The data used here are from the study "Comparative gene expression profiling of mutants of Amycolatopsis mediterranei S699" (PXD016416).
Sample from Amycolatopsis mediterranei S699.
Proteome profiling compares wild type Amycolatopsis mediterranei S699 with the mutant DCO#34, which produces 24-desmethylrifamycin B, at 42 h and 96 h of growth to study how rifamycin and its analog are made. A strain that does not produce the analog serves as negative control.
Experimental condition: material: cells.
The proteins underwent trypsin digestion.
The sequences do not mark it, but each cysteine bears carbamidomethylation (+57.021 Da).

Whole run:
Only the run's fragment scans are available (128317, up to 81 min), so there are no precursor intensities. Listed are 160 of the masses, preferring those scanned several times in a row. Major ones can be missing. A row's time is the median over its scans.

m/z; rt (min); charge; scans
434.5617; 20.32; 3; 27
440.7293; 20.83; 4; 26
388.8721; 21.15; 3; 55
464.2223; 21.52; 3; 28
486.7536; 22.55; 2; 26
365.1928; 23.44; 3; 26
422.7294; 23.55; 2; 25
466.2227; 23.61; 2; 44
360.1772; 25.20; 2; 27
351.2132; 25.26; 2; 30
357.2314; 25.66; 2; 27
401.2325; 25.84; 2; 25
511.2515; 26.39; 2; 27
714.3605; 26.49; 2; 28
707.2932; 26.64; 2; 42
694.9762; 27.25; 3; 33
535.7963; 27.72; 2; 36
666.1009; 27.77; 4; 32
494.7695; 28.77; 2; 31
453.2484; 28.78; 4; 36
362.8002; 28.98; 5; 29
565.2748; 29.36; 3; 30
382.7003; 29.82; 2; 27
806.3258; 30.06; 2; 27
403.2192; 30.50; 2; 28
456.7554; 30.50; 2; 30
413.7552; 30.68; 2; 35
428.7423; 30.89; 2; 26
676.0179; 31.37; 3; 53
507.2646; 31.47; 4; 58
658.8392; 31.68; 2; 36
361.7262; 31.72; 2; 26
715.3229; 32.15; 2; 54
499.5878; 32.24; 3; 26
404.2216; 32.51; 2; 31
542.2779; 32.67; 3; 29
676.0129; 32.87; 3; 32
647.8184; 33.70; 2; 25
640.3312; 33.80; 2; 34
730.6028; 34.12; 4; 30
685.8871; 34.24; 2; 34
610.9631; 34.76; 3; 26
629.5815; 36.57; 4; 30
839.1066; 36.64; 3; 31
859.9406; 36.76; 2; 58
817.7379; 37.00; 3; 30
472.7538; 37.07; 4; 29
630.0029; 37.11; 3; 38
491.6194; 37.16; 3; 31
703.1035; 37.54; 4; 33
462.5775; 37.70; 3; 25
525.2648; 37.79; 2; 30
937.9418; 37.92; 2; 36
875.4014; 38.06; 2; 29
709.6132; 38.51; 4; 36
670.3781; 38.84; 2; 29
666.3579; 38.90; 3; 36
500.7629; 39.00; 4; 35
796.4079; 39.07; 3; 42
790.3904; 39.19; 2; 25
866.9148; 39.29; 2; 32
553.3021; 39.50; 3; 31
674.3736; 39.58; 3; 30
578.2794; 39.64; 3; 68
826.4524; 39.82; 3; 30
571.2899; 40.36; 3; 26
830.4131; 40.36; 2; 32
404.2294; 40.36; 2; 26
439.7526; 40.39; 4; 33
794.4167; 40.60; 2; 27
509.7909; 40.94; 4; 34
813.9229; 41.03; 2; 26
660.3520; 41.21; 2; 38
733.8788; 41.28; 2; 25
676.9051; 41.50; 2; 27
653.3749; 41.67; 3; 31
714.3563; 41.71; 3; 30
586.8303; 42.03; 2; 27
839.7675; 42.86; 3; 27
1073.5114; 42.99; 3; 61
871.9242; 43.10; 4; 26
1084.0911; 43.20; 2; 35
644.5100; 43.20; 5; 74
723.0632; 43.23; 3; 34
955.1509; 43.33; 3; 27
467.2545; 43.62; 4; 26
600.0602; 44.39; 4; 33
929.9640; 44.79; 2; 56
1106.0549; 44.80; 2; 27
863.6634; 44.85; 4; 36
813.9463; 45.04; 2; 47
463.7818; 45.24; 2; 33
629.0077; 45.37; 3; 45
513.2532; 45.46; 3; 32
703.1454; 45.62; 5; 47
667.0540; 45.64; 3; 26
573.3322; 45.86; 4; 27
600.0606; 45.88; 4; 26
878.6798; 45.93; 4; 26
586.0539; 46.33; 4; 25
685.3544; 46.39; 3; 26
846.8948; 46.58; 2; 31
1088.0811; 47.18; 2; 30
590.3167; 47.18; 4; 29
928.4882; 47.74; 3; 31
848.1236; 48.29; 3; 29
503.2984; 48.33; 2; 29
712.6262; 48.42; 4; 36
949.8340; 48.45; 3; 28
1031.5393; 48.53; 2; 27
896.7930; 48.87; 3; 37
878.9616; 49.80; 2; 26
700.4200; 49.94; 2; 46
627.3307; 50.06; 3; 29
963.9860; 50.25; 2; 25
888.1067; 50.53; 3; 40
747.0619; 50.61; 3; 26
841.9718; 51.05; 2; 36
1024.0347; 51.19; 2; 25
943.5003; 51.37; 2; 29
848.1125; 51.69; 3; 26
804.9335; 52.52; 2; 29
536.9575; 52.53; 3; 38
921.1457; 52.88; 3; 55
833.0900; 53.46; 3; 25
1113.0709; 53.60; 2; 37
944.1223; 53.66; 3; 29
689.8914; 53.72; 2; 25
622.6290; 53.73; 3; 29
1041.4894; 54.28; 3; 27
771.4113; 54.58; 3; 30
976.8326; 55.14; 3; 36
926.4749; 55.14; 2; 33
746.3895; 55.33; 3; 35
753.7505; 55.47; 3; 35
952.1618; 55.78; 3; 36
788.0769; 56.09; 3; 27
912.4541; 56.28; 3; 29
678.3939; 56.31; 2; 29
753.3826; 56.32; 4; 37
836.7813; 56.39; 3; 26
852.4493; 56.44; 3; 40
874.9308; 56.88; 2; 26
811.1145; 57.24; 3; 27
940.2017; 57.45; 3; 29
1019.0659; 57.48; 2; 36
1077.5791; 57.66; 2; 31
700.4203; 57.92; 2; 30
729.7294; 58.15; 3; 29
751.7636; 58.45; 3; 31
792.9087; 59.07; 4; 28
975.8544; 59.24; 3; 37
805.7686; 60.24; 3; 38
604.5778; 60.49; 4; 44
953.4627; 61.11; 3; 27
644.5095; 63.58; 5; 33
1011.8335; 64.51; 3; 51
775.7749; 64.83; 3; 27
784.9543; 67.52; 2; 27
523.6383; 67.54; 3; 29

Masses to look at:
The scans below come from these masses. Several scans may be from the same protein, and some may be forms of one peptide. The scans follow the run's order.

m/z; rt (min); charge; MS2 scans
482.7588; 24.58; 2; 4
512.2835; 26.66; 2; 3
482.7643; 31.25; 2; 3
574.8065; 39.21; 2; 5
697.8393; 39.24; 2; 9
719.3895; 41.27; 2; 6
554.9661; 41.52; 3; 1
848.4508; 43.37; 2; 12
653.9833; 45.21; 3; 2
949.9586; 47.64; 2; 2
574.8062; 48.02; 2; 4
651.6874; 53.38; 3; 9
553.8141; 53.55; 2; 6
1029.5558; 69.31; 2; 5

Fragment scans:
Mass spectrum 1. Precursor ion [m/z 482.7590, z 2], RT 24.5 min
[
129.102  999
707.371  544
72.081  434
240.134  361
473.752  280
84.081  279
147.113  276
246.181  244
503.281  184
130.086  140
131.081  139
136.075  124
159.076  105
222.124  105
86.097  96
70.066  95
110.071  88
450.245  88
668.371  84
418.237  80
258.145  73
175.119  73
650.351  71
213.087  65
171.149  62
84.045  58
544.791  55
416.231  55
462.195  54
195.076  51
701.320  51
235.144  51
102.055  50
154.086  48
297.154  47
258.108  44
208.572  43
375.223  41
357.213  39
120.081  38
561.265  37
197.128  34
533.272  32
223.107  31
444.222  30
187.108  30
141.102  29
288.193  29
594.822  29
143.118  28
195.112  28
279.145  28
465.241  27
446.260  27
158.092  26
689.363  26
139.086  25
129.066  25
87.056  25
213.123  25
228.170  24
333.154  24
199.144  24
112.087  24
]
Rank 1: EKGFGAEVK (confidence 99%)
From: Glutamyl-tRNA(Gln) amidotransferase subunit A (gatA, A0A9R0NT75)
Fragment annotation:
| m/z | ion |
|---|---|
| 129.102 | y1-H2O |
| 707.371 | y7 |
| 72.081 | V immonium |
| 240.134 | b2-H2O |
| 473.752 | parent-H2O^2 |
| 84.081 | K-NH3 immonium |
| 147.113 | y1 |
| 246.181 | y2 |
| 503.281 | y5 |
| 130.086 | y1-NH3 |
| 418.237 | y8^2 |
| 258.145 | b2 |
| 650.351 | y6 |
| 84.045 | E-H2O immonium |
| 701.320 | b7-H2O |
| 102.055 | a1 |
| 297.154 | b3-H2O |
| 258.108 | internal GAE |
| 375.223 | y3 |
| 357.213 | y3-H2O |
| 120.081 | F immonium |
| 223.107 | b4-NH3^2 |
| 444.222 | b4-H2O |
| 446.260 | y4 |
| 689.363 | y7-H2O |
| 129.066 | internal GA |
| 228.170 | y2-H2O |
| 333.154 | internal GFGA |

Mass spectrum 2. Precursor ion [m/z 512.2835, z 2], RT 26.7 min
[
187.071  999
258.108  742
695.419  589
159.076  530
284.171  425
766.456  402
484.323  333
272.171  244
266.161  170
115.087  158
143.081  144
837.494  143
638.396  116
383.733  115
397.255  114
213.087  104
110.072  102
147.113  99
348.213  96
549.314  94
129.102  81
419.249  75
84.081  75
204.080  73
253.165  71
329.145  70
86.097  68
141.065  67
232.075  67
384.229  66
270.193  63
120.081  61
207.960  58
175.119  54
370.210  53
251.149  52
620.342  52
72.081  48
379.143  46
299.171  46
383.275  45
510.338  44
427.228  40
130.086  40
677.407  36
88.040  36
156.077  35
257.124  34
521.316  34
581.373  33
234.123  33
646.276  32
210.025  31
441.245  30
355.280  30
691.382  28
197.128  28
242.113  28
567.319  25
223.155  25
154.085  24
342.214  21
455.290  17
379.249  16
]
Rank 1: DAAAGGALIHK (confidence 99%)
From: Glutamyl-tRNA(Gln) amidotransferase subunit A (gatA, A0A9R0NT75)
Fragment annotation:
| m/z | ion |
|---|---|
| 187.071 | b2 |
| 258.108 | b3 |
| 695.419 | y7 |
| 159.076 | a2 |
| 284.171 | y2 |
| 766.456 | y8 |
| 266.161 | y2-H2O |
| 115.087 | internal AA-CO |
| 143.081 | internal AA |
| 837.494 | y9 |
| 638.396 | y6 |
| 383.733 | y8^2 |
| 397.255 | y3 |
| 110.072 | H immonium |
| 147.113 | y1 |
| 348.213 | y7^2 |
| 129.102 | y1-H2O |
| 419.249 | y9^2 |
| 84.081 | K-NH3 immonium |
| 329.145 | b4 |
| 86.097 | L/I immonium |
| 251.149 | internal IH |
| 299.171 | internal GGAL |
| 510.338 | y4 |
| 130.086 | y1-NH3 |
| 88.040 | a1 |
| 257.124 | internal AAGG |
| 581.373 | y5 |
| 223.155 | internal IH-CO |

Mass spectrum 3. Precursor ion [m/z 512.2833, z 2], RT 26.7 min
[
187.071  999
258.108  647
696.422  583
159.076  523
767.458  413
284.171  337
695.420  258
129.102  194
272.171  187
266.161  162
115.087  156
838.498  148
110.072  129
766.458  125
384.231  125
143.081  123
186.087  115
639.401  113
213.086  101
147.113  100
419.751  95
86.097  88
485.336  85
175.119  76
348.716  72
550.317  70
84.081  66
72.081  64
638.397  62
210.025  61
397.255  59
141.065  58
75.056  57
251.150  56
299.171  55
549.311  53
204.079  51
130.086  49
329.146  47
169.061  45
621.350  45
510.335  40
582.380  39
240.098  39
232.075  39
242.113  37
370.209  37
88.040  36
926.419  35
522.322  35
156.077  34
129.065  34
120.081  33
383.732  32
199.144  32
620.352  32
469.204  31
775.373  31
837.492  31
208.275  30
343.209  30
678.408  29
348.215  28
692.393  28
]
The same precursor as scan 2 and at about the same time. Recurring here: scan 2's y3, y4, y6, y7, y7^2, y8, y8^2 and y9.
Rank 1: DAAAGGALIHK (confidence 99%)
From: Glutamyl-tRNA(Gln) amidotransferase subunit A (gatA, A0A9R0NT75)
Fragment annotation:
| m/z | ion |
|---|---|
| 187.071 | b2 |
| 258.108 | b3 |
| 159.076 | a2 |
| 284.171 | y2 |
| 695.420 | y7 |
| 129.102 | y1-H2O |
| 266.161 | y2-H2O |
| 115.087 | internal AA-CO |
| 110.072 | H immonium |
| 766.458 | y8 |
| 143.081 | internal AA |
| 186.087 | internal AGG |
| 147.113 | y1 |
| 86.097 | L/I immonium |
| 84.081 | K-NH3 immonium |
| 638.397 | y6 |
| 397.255 | y3 |
| 251.150 | internal IH |
| 299.171 | internal GGAL |
| 130.086 | y1-NH3 |
| 329.146 | b4 |
| 169.061 | b2-H2O |
| 510.335 | y4 |
| 240.098 | b3-H2O |
| 88.040 | a1 |
| 129.065 | internal AG |
| 383.732 | y8^2 |
| 837.492 | y9 |
| 348.215 | y7^2 |

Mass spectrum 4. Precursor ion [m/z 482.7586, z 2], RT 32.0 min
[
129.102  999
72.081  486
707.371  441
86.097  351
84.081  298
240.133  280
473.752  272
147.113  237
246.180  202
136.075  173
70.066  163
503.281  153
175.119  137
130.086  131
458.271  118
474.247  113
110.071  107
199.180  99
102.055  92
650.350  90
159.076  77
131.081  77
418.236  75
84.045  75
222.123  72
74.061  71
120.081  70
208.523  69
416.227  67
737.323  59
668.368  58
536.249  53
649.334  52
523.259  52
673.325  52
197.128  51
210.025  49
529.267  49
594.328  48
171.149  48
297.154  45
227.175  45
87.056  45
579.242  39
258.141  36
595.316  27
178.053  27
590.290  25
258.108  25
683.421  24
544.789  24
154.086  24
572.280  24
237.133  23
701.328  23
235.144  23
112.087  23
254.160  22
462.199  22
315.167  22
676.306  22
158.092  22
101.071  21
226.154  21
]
Same precursor as scan 1, but 8 min later. Recurring here: that scan's b2, y1, y2, y5, y6, y7 and y8^2.
Rank 1: EKGFGAEVK (confidence 99%)
From: Glutamyl-tRNA(Gln) amidotransferase subunit A (gatA, A0A9R0NT75)
Fragment annotation:
| m/z | ion |
|---|---|
| 129.102 | y1-H2O |
| 72.081 | V immonium |
| 707.371 | y7 |
| 84.081 | K-NH3 immonium |
| 240.133 | b2-H2O |
| 473.752 | parent-H2O^2 |
| 147.113 | y1 |
| 246.180 | y2 |
| 503.281 | y5 |
| 130.086 | y1-NH3 |
| 474.247 | parent-NH3^2 |
| 102.055 | a1 |
| 650.350 | y6 |
| 418.236 | y8^2 |
| 84.045 | E-H2O immonium |
| 120.081 | F immonium |
| 297.154 | b3-H2O |
| 258.141 | b2 |
| 590.290 | b6 |
| 258.108 | internal GAE |
| 572.280 | b6-H2O |
| 701.328 | b7-H2O |
| 315.167 | b3 |

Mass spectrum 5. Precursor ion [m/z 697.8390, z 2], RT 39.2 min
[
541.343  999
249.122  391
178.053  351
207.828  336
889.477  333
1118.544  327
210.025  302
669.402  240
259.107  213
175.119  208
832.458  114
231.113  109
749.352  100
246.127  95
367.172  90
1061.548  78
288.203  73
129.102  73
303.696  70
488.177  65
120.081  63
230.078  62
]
Rank 1: EFGGDGYQPGVLR (confidence 99%)
From: Glutamyl-tRNA(Gln) amidotransferase subunit A (gatA, A0A9R0NT75)
Fragment annotation:
| m/z | ion |
|---|---|
| 541.343 | y5 |
| 249.122 | a2 |
| 889.477 | y8 |
| 1118.544 | y11 |
| 669.402 | y6 |
| 259.107 | b2-H2O |
| 175.119 | y1 |
| 832.458 | y7 |
| 1061.548 | y10 |
| 288.203 | y2 |
| 488.177 | b5-H2O |
| 120.081 | F immonium |
| 230.078 | internal GGD |

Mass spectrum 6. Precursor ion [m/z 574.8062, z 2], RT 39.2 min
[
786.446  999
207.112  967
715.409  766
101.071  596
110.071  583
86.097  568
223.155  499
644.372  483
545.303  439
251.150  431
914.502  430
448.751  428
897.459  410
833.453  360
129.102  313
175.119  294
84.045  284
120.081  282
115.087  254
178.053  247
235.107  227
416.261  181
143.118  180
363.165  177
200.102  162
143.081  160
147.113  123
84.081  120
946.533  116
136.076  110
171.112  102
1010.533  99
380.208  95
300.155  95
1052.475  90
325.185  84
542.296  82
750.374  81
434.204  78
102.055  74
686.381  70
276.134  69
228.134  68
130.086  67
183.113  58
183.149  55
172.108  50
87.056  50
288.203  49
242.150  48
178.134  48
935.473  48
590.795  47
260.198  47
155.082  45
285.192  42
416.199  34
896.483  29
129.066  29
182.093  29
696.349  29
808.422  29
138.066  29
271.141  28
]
Rank 1: SFQAAVEQLR (confidence 99%)
From: Glutamyl-tRNA(Gln) amidotransferase subunit A (gatA, A0A9R0NT75)
Fragment annotation:
| m/z | ion |
|---|---|
| 786.446 | y7 |
| 207.112 | a2 |
| 715.409 | y6 |
| 101.071 | Q immonium |
| 86.097 | L/I immonium |
| 644.372 | y5 |
| 545.303 | y4 |
| 914.502 | y8 |
| 448.751 | y8-H2O^2 |
| 175.119 | y1 |
| 84.045 | E-H2O immonium |
| 120.081 | F immonium |
| 115.087 | internal AA-CO |
| 235.107 | b2 |
| 416.261 | y3 |
| 143.118 | internal AV-CO |
| 363.165 | b3 |
| 200.102 | internal QA |
| 143.081 | internal AA |
| 171.112 | internal AV |
| 300.155 | internal AVE |
| 434.204 | b4 |
| 102.055 | E immonium |
| 276.134 | internal FQ |
| 172.108 | internal QA-CO |
| 288.203 | y2 |
| 242.150 | internal QL |
| 271.141 | internal QAA |

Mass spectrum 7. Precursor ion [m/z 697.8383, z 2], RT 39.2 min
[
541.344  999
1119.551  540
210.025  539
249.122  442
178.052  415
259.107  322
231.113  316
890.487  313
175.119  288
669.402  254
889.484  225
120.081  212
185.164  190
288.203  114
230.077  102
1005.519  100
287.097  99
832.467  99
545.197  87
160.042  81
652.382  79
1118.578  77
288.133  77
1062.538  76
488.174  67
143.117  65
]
The same precursor as scan 5 and at about the same time. Recurring here: that scan's y1, y2, y5, y6, y7 and y8.
Rank 1: EFGGDGYQPGVLR (confidence 99%)
From: Glutamyl-tRNA(Gln) amidotransferase subunit A (gatA, A0A9R0NT75)
Fragment annotation:
| m/z | ion |
|---|---|
| 541.344 | y5 |
| 249.122 | a2 |
| 259.107 | b2-H2O |
| 175.119 | y1 |
| 669.402 | y6 |
| 889.484 | y8 |
| 120.081 | F immonium |
| 288.203 | y2 |
| 230.077 | internal GGD |
| 287.097 | internal GGDG |
| 832.467 | y7 |
| 545.197 | b6-H2O |
| 652.382 | y6-NH3 |
| 488.174 | b5-H2O |

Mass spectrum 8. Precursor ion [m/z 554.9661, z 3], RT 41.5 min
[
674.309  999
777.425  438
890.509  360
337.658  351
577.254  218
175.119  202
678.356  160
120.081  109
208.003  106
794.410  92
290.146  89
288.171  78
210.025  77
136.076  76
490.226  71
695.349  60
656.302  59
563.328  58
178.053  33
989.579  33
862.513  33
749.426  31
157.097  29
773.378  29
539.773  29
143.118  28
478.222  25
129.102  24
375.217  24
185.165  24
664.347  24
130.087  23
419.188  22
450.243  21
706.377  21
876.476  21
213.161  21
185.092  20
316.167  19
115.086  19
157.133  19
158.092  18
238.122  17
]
Rank 1: LAAHGLDVLVPSAEDR (confidence 99%)
From: Aspartate racemase (RAM_39605, A0A9R0P4X2)
Fragment annotation:
| m/z | ion |
|---|---|
| 674.309 | y6 |
| 777.425 | b8 |
| 890.509 | b9 |
| 337.658 | y6^2 |
| 577.254 | y5 |
| 175.119 | y1 |
| 678.356 | b7 |
| 290.146 | y2 |
| 490.226 | y4 |
| 656.302 | y6-H2O |
| 563.328 | b6 |
| 989.579 | b10 |
| 862.513 | a9 |
| 749.426 | a8 |
| 157.097 | internal PS-CO |
| 773.378 | y7 |
| 375.217 | b4-H2O |
| 185.165 | internal VL-CO |
| 419.188 | y3 |
| 450.243 | b5 |
| 213.161 | internal VL |
| 185.092 | internal PS |
| 157.133 | a2 |
| 158.092 | y1-NH3 |

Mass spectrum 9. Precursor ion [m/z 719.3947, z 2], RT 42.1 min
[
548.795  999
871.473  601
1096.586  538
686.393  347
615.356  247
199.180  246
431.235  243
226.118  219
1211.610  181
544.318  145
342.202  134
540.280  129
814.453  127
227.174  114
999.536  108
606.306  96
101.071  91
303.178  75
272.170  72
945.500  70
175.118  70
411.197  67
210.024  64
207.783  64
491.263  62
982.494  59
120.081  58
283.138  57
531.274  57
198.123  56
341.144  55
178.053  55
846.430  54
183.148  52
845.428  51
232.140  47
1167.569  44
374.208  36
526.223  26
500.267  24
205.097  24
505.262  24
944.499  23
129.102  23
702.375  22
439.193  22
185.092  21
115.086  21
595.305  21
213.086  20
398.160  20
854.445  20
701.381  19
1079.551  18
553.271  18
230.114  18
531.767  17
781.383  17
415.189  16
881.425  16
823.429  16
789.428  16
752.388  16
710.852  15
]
Rank 1: ILDPQGQAALGAAGR (confidence 99%)
From: Phosphoribosylformylglycinamidine synthase subunit PurS (purS, A0A9R0P7M9)
Fragment annotation:
| m/z | ion |
|---|---|
| 548.795 | y12^2 |
| 871.473 | y10 |
| 1096.586 | y12 |
| 686.393 | y8 |
| 615.356 | y7 |
| 199.180 | a2 |
| 431.235 | y5 |
| 226.118 | internal PQ |
| 1211.610 | y13 |
| 544.318 | y6 |
| 342.202 | b3 |
| 540.280 | y12-NH3^2 |
| 814.453 | y9 |
| 227.174 | b2 |
| 999.536 | y11 |
| 606.306 | y13^2 |
| 101.071 | Q immonium |
| 303.178 | y3 |
| 175.118 | y1 |
| 411.197 | internal PQGQ |
| 283.138 | internal PQG |
| 198.123 | internal PQ-CO |
| 341.144 | internal DPQ |
| 232.140 | y2 |
| 500.267 | y11^2 |
| 185.092 | internal DP-CO |
| 213.086 | internal DP |
| 854.445 | y10-NH3 |
| 1079.551 | y12-NH3 |
| 553.271 | internal PQGQAA |
| 823.429 | b8 |
| 752.388 | b7 |

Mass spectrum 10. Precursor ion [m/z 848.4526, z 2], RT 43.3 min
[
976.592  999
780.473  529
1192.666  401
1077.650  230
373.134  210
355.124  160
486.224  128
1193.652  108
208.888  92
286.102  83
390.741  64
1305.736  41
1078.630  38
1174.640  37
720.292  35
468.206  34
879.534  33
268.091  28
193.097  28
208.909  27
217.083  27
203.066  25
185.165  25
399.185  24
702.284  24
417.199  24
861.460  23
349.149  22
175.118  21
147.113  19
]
Rank 1: DSTSIDTPVPPVVAAAR (confidence 99%)
From: Glutamyl-tRNA(Gln) amidotransferase subunit A (gatA, A0A9R0NT75)
Fragment annotation:
| m/z | ion |
|---|---|
| 976.592 | y10 |
| 780.473 | y8 |
| 1192.666 | y12 |
| 1077.650 | y11 |
| 373.134 | b4-H2O |
| 486.224 | b5-H2O |
| 286.102 | b3-H2O |
| 390.741 | y8^2 |
| 1305.736 | y13 |
| 1174.640 | y12-H2O |
| 720.292 | b7 |
| 879.534 | y9 |
| 217.083 | internal DT |
| 203.066 | b2 |
| 702.284 | b7-H2O |
| 417.199 | internal TSID |
| 175.118 | y1 |

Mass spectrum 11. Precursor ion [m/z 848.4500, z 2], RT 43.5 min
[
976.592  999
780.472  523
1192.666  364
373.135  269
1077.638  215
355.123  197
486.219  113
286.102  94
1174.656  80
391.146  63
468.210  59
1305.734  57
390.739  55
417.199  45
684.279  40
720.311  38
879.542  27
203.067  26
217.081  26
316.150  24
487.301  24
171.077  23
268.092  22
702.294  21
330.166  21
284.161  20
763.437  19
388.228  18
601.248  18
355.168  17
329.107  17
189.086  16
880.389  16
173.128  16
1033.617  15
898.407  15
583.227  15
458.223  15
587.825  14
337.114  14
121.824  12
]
The same precursor as scan 10 and at about the same time. Shared peaks include scan 10's b2, y8, y8^2, y9, y10, y11, y12 and y13.
Rank 1: DSTSIDTPVPPVVAAAR (confidence 99%)
From: Glutamyl-tRNA(Gln) amidotransferase subunit A (gatA, A0A9R0NT75)
Fragment annotation:
| m/z | ion |
|---|---|
| 976.592 | y10 |
| 780.472 | y8 |
| 1192.666 | y12 |
| 373.135 | b4-H2O |
| 1077.638 | y11 |
| 486.219 | b5-H2O |
| 286.102 | b3-H2O |
| 1174.656 | y12-H2O |
| 391.146 | b4 |
| 1305.734 | y13 |
| 390.739 | y8^2 |
| 417.199 | internal TSID |
| 720.311 | b7 |
| 879.542 | y9 |
| 203.067 | b2 |
| 217.081 | internal DT |
| 316.150 | internal SID |
| 487.301 | y5 |
| 171.077 | internal ST-H2O |
| 702.294 | b7-H2O |
| 330.166 | internal IDT |
| 763.437 | y8-NH3 |
| 388.228 | y4 |
| 601.248 | b6-H2O |
| 189.086 | internal ST |
| 898.407 | b9-H2O |
| 587.825 | y12-H2O^2 |

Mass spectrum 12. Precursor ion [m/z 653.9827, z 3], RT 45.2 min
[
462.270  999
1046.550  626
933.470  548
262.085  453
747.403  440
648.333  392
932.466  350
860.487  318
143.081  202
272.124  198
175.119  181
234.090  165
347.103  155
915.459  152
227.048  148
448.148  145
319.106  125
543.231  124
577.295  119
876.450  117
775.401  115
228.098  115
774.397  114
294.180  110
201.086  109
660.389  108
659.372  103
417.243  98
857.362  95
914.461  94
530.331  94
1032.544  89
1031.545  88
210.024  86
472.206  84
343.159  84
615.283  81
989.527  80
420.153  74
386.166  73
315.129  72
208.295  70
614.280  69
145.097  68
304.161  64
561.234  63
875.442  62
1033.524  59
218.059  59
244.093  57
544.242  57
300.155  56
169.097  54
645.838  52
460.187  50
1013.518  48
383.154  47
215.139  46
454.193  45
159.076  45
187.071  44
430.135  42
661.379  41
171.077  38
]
Rank 1: no confident match
Part of the spectrum fits: AAEAEAAGADAVGTDELIER, charge 3, m/z 653.65; its peaks: b2 143.081, y1 175.119, b3 272.124, y2 304.161, b4 343.159, y3 417.243, b5 472.206, y4 530.331, b7 614.280, y5 659.372, y6 774.397, b10 857.362, y7 875.442, y8 932.466

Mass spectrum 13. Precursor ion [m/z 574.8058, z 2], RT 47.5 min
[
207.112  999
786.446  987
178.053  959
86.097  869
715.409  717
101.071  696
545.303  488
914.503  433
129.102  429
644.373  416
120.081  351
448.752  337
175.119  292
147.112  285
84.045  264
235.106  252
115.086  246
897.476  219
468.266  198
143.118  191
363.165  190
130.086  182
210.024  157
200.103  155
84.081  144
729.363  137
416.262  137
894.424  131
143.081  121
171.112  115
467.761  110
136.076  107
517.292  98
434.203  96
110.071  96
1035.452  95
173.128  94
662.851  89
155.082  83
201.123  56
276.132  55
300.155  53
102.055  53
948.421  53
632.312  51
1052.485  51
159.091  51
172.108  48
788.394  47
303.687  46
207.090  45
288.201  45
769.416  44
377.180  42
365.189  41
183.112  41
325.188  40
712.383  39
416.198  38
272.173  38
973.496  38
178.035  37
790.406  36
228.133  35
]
Same precursor as scan 6, but 8 min later. Recurring here: scan 6's y1, y2, y3, y4, y5, y6, y7 and y8.
Rank 1: SFQAAVEQLR (confidence 99%)
From: Glutamyl-tRNA(Gln) amidotransferase subunit A (gatA, A0A9R0NT75)
Fragment annotation:
| m/z | ion |
|---|---|
| 207.112 | a2 |
| 786.446 | y7 |
| 86.097 | L/I immonium |
| 715.409 | y6 |
| 101.071 | Q immonium |
| 545.303 | y4 |
| 914.503 | y8 |
| 644.373 | y5 |
| 120.081 | F immonium |
| 448.752 | y8-H2O^2 |
| 175.119 | y1 |
| 84.045 | E-H2O immonium |
| 235.106 | b2 |
| 115.086 | internal AA-CO |
| 897.476 | y8-NH3 |
| 143.118 | internal AV-CO |
| 363.165 | b3 |
| 200.103 | internal QA |
| 416.262 | y3 |
| 143.081 | internal AA |
| 171.112 | internal AV |
| 434.203 | b4 |
| 276.132 | internal FQ |
| 300.155 | internal AVE |
| 102.055 | E immonium |
| 172.108 | internal QA-CO |
| 288.201 | y2 |
| 769.416 | y7-NH3 |

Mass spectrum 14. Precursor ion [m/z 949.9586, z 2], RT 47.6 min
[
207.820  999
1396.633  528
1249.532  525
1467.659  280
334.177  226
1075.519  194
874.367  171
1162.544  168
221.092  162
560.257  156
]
Rank 1: YGLVAFSSSLDQAGPCAR (confidence 60%)
From: Glutamyl-tRNA(Gln) amidotransferase subunit A (gatA, A0A9R0NT75), if the peptide is right
Fragment annotation:
| m/z | ion |
|---|---|
| 334.177 | b3 |
| 874.367 | y8 |
| 221.092 | b2 |
| 560.257 | y5 |

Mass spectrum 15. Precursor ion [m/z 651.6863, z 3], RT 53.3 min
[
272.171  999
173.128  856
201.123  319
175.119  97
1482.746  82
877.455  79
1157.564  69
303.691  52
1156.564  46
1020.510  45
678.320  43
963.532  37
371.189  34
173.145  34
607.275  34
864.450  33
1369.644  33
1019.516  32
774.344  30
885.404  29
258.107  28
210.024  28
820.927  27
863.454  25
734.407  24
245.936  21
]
Rank 1: TVLDAALLHEVIAGYDPR (confidence 90%)
From: Glutamyl-tRNA(Gln) amidotransferase subunit A (gatA, A0A9R0NT75)
Fragment annotation:
| m/z | ion |
|---|---|
| 272.171 | y2 |
| 173.128 | a2 |
| 201.123 | b2 |
| 175.119 | y1 |
| 1156.564 | y10 |
| 678.320 | y6 |
| 371.189 | internal LDAA |
| 607.275 | y5 |
| 1019.516 | y9 |
| 258.107 | internal DAA |

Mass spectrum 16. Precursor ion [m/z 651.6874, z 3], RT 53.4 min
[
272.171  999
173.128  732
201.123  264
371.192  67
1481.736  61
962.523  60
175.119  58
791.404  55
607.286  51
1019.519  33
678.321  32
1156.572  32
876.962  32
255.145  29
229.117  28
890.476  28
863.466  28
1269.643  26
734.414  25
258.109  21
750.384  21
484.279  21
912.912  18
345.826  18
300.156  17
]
The same precursor as scan 15 and at about the same time. Recurring here: scan 15's b2, y1, y2, y5, y6, y9 and y10.
Rank 1: TVLDAALLHEVIAGYDPR (confidence 99%)
From: Glutamyl-tRNA(Gln) amidotransferase subunit A (gatA, A0A9R0NT75)
Fragment annotation:
| m/z | ion |
|---|---|
| 272.171 | y2 |
| 173.128 | a2 |
| 201.123 | b2 |
| 371.192 | internal LDAA |
| 175.119 | y1 |
| 791.404 | y7 |
| 607.286 | y5 |
| 1019.519 | y9 |
| 678.321 | y6 |
| 1156.572 | y10 |
| 876.962 | y16^2 |
| 255.145 | y2-NH3 |
| 229.117 | internal LD |
| 890.476 | y8 |
| 1269.643 | y11 |
| 258.109 | internal DAA |
| 300.156 | internal LDA |

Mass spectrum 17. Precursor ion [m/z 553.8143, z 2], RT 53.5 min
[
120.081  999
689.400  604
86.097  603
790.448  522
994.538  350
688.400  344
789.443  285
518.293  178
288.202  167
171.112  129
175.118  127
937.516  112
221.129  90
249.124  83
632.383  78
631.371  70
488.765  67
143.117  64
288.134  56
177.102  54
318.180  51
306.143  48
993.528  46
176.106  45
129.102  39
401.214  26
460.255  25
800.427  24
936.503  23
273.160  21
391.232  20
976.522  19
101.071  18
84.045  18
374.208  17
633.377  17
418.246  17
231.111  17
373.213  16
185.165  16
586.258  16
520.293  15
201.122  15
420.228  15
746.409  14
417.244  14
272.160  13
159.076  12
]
Rank 1: LGFTGITEIR (confidence 99%)
From: Phosphoribosylformylglycinamidine synthase subunit PurS (purS, A0A9R0P7M9)
Fragment annotation:
| m/z | ion |
|---|---|
| 120.081 | F immonium |
| 86.097 | L/I immonium |
| 688.400 | y6 |
| 789.443 | y7 |
| 518.293 | y4 |
| 288.202 | y2 |
| 171.112 | b2 |
| 175.118 | y1 |
| 221.129 | internal FT-CO |
| 249.124 | internal FT |
| 631.371 | y5 |
| 143.117 | a2 |
| 288.134 | internal GFT-H2O |
| 318.180 | b3 |
| 306.143 | internal GFT |
| 993.528 | y9 |
| 401.214 | b4-H2O |
| 936.503 | y8 |
| 84.045 | E-H2O immonium |
| 231.111 | internal FT-H2O |
| 417.244 | y3 |
| 272.160 | internal TGI |
| 159.076 | internal TG |

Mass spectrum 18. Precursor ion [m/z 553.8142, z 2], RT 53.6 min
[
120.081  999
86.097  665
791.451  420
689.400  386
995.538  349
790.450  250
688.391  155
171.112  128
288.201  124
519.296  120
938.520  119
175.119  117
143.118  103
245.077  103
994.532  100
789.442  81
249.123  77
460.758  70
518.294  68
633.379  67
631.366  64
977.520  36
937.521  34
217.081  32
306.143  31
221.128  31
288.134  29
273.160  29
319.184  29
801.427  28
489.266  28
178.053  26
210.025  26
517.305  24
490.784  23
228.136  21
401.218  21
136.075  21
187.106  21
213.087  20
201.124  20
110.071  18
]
Same precursor as scan 17 and at about the same time. Shared peaks include that scan's b2, y1, y2, y4, y5, y6 and y7.
Rank 1: LGFTGITEIR (confidence 99%)
From: Phosphoribosylformylglycinamidine synthase subunit PurS (purS, A0A9R0P7M9)
Fragment annotation:
| m/z | ion |
|---|---|
| 120.081 | F immonium |
| 86.097 | L/I immonium |
| 688.391 | y6 |
| 171.112 | b2 |
| 288.201 | y2 |
| 175.119 | y1 |
| 143.118 | a2 |
| 789.442 | y7 |
| 249.123 | internal FT |
| 518.294 | y4 |
| 631.366 | y5 |
| 306.143 | internal GFT |
| 221.128 | internal FT-CO |
| 288.134 | internal GFT-H2O |
| 801.427 | b8-H2O |
| 401.218 | b4-H2O |

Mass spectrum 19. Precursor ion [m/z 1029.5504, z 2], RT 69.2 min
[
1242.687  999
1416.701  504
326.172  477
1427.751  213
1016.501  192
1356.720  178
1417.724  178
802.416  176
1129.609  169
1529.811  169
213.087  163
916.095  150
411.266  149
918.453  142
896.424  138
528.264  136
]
Rank 1: IAEGFLANPVIEQWTITR (confidence 60%)
From: Phosphoribosylformylglycinamidine synthase subunit PurS (purS, A0A9R0P7M9), if the peptide is right
Fragment annotation:
| m/z | ion |
|---|---|
| 1242.687 | y10 |
| 1427.751 | y12 |
| 1356.720 | y11 |

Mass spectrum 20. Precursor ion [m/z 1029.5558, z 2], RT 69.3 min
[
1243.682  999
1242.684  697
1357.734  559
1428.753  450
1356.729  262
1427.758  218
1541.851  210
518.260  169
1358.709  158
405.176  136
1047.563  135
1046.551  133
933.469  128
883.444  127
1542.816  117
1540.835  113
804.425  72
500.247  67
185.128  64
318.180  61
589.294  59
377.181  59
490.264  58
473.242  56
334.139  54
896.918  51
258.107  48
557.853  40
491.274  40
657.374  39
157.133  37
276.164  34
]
Rank 1: IAEGFLANPVIEQWTITR (confidence 99%)
From: Phosphoribosylformylglycinamidine synthase subunit PurS (purS, A0A9R0P7M9)
Fragment annotation:
| m/z | ion |
|---|---|
| 1243.682 | y10+i |
| 1242.684 | y10 |
| 1356.729 | y11 |
| 1427.758 | y12 |
| 1541.851 | y13+i |
| 518.260 | b5 |
| 405.176 | internal AEGF |
| 1047.563 | y8+i |
| 1046.551 | y8 |
| 933.469 | y7 |
| 1540.835 | y13 |
| 804.425 | y6 |
| 500.247 | b5-H2O |
| 185.128 | b2 |
| 318.180 | internal GFL |
| 490.264 | a5 |
| 334.139 | internal EGF |
| 258.107 | internal AEG |
| 157.133 | a2 |
| 276.164 | y2 |

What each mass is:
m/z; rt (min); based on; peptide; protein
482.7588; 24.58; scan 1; EKGFGAEVK; gatA
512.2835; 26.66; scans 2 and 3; DAAAGGALIHK; gatA
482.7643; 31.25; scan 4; EKGFGAEVK; gatA
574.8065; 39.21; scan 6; SFQAAVEQLR; gatA
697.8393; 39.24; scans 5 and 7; EFGGDGYQPGVLR; gatA
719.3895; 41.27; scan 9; ILDPQGQAALGAAGR; purS
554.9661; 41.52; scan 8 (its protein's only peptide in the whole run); LAAHGLDVLVPSAEDR; Aspartate racemase (A0A9R0P4X2) (rests on one peptide)
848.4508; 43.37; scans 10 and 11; DSTSIDTPVPPVVAAAR; gatA
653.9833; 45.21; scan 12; unlabelled; -
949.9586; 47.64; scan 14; YGLVAFSSSLDQAGPCAR (uncertain); gatA, if the peptide is right
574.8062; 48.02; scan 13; SFQAAVEQLR; gatA
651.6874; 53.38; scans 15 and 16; TVLDAALLHEVIAGYDPR; gatA
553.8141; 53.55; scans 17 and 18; LGFTGITEIR; purS
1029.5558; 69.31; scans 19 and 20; IAEGFLANPVIEQWTITR; purS

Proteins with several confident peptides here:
- Scans 1, 2, 3, 4, 5, 6, 7, 10, 11, 13, 15 and 16: 6 peptides of Glutamyl-tRNA(Gln) amidotransferase subunit A (gatA, A0A9R0NT75). These scans cover residues 221-255, 272-294, 356-364 and 487-497 of its 505 residues. Scan 14 may belong here too.
- Scans 9, 17, 18 and 20: 3 peptides of Phosphoribosylformylglycinamidine synthase subunit PurS (purS, A0A9R0P7M9). These scans cover residues 14-38 and 59-76 of its 79 residues. Scan 19 may belong here too.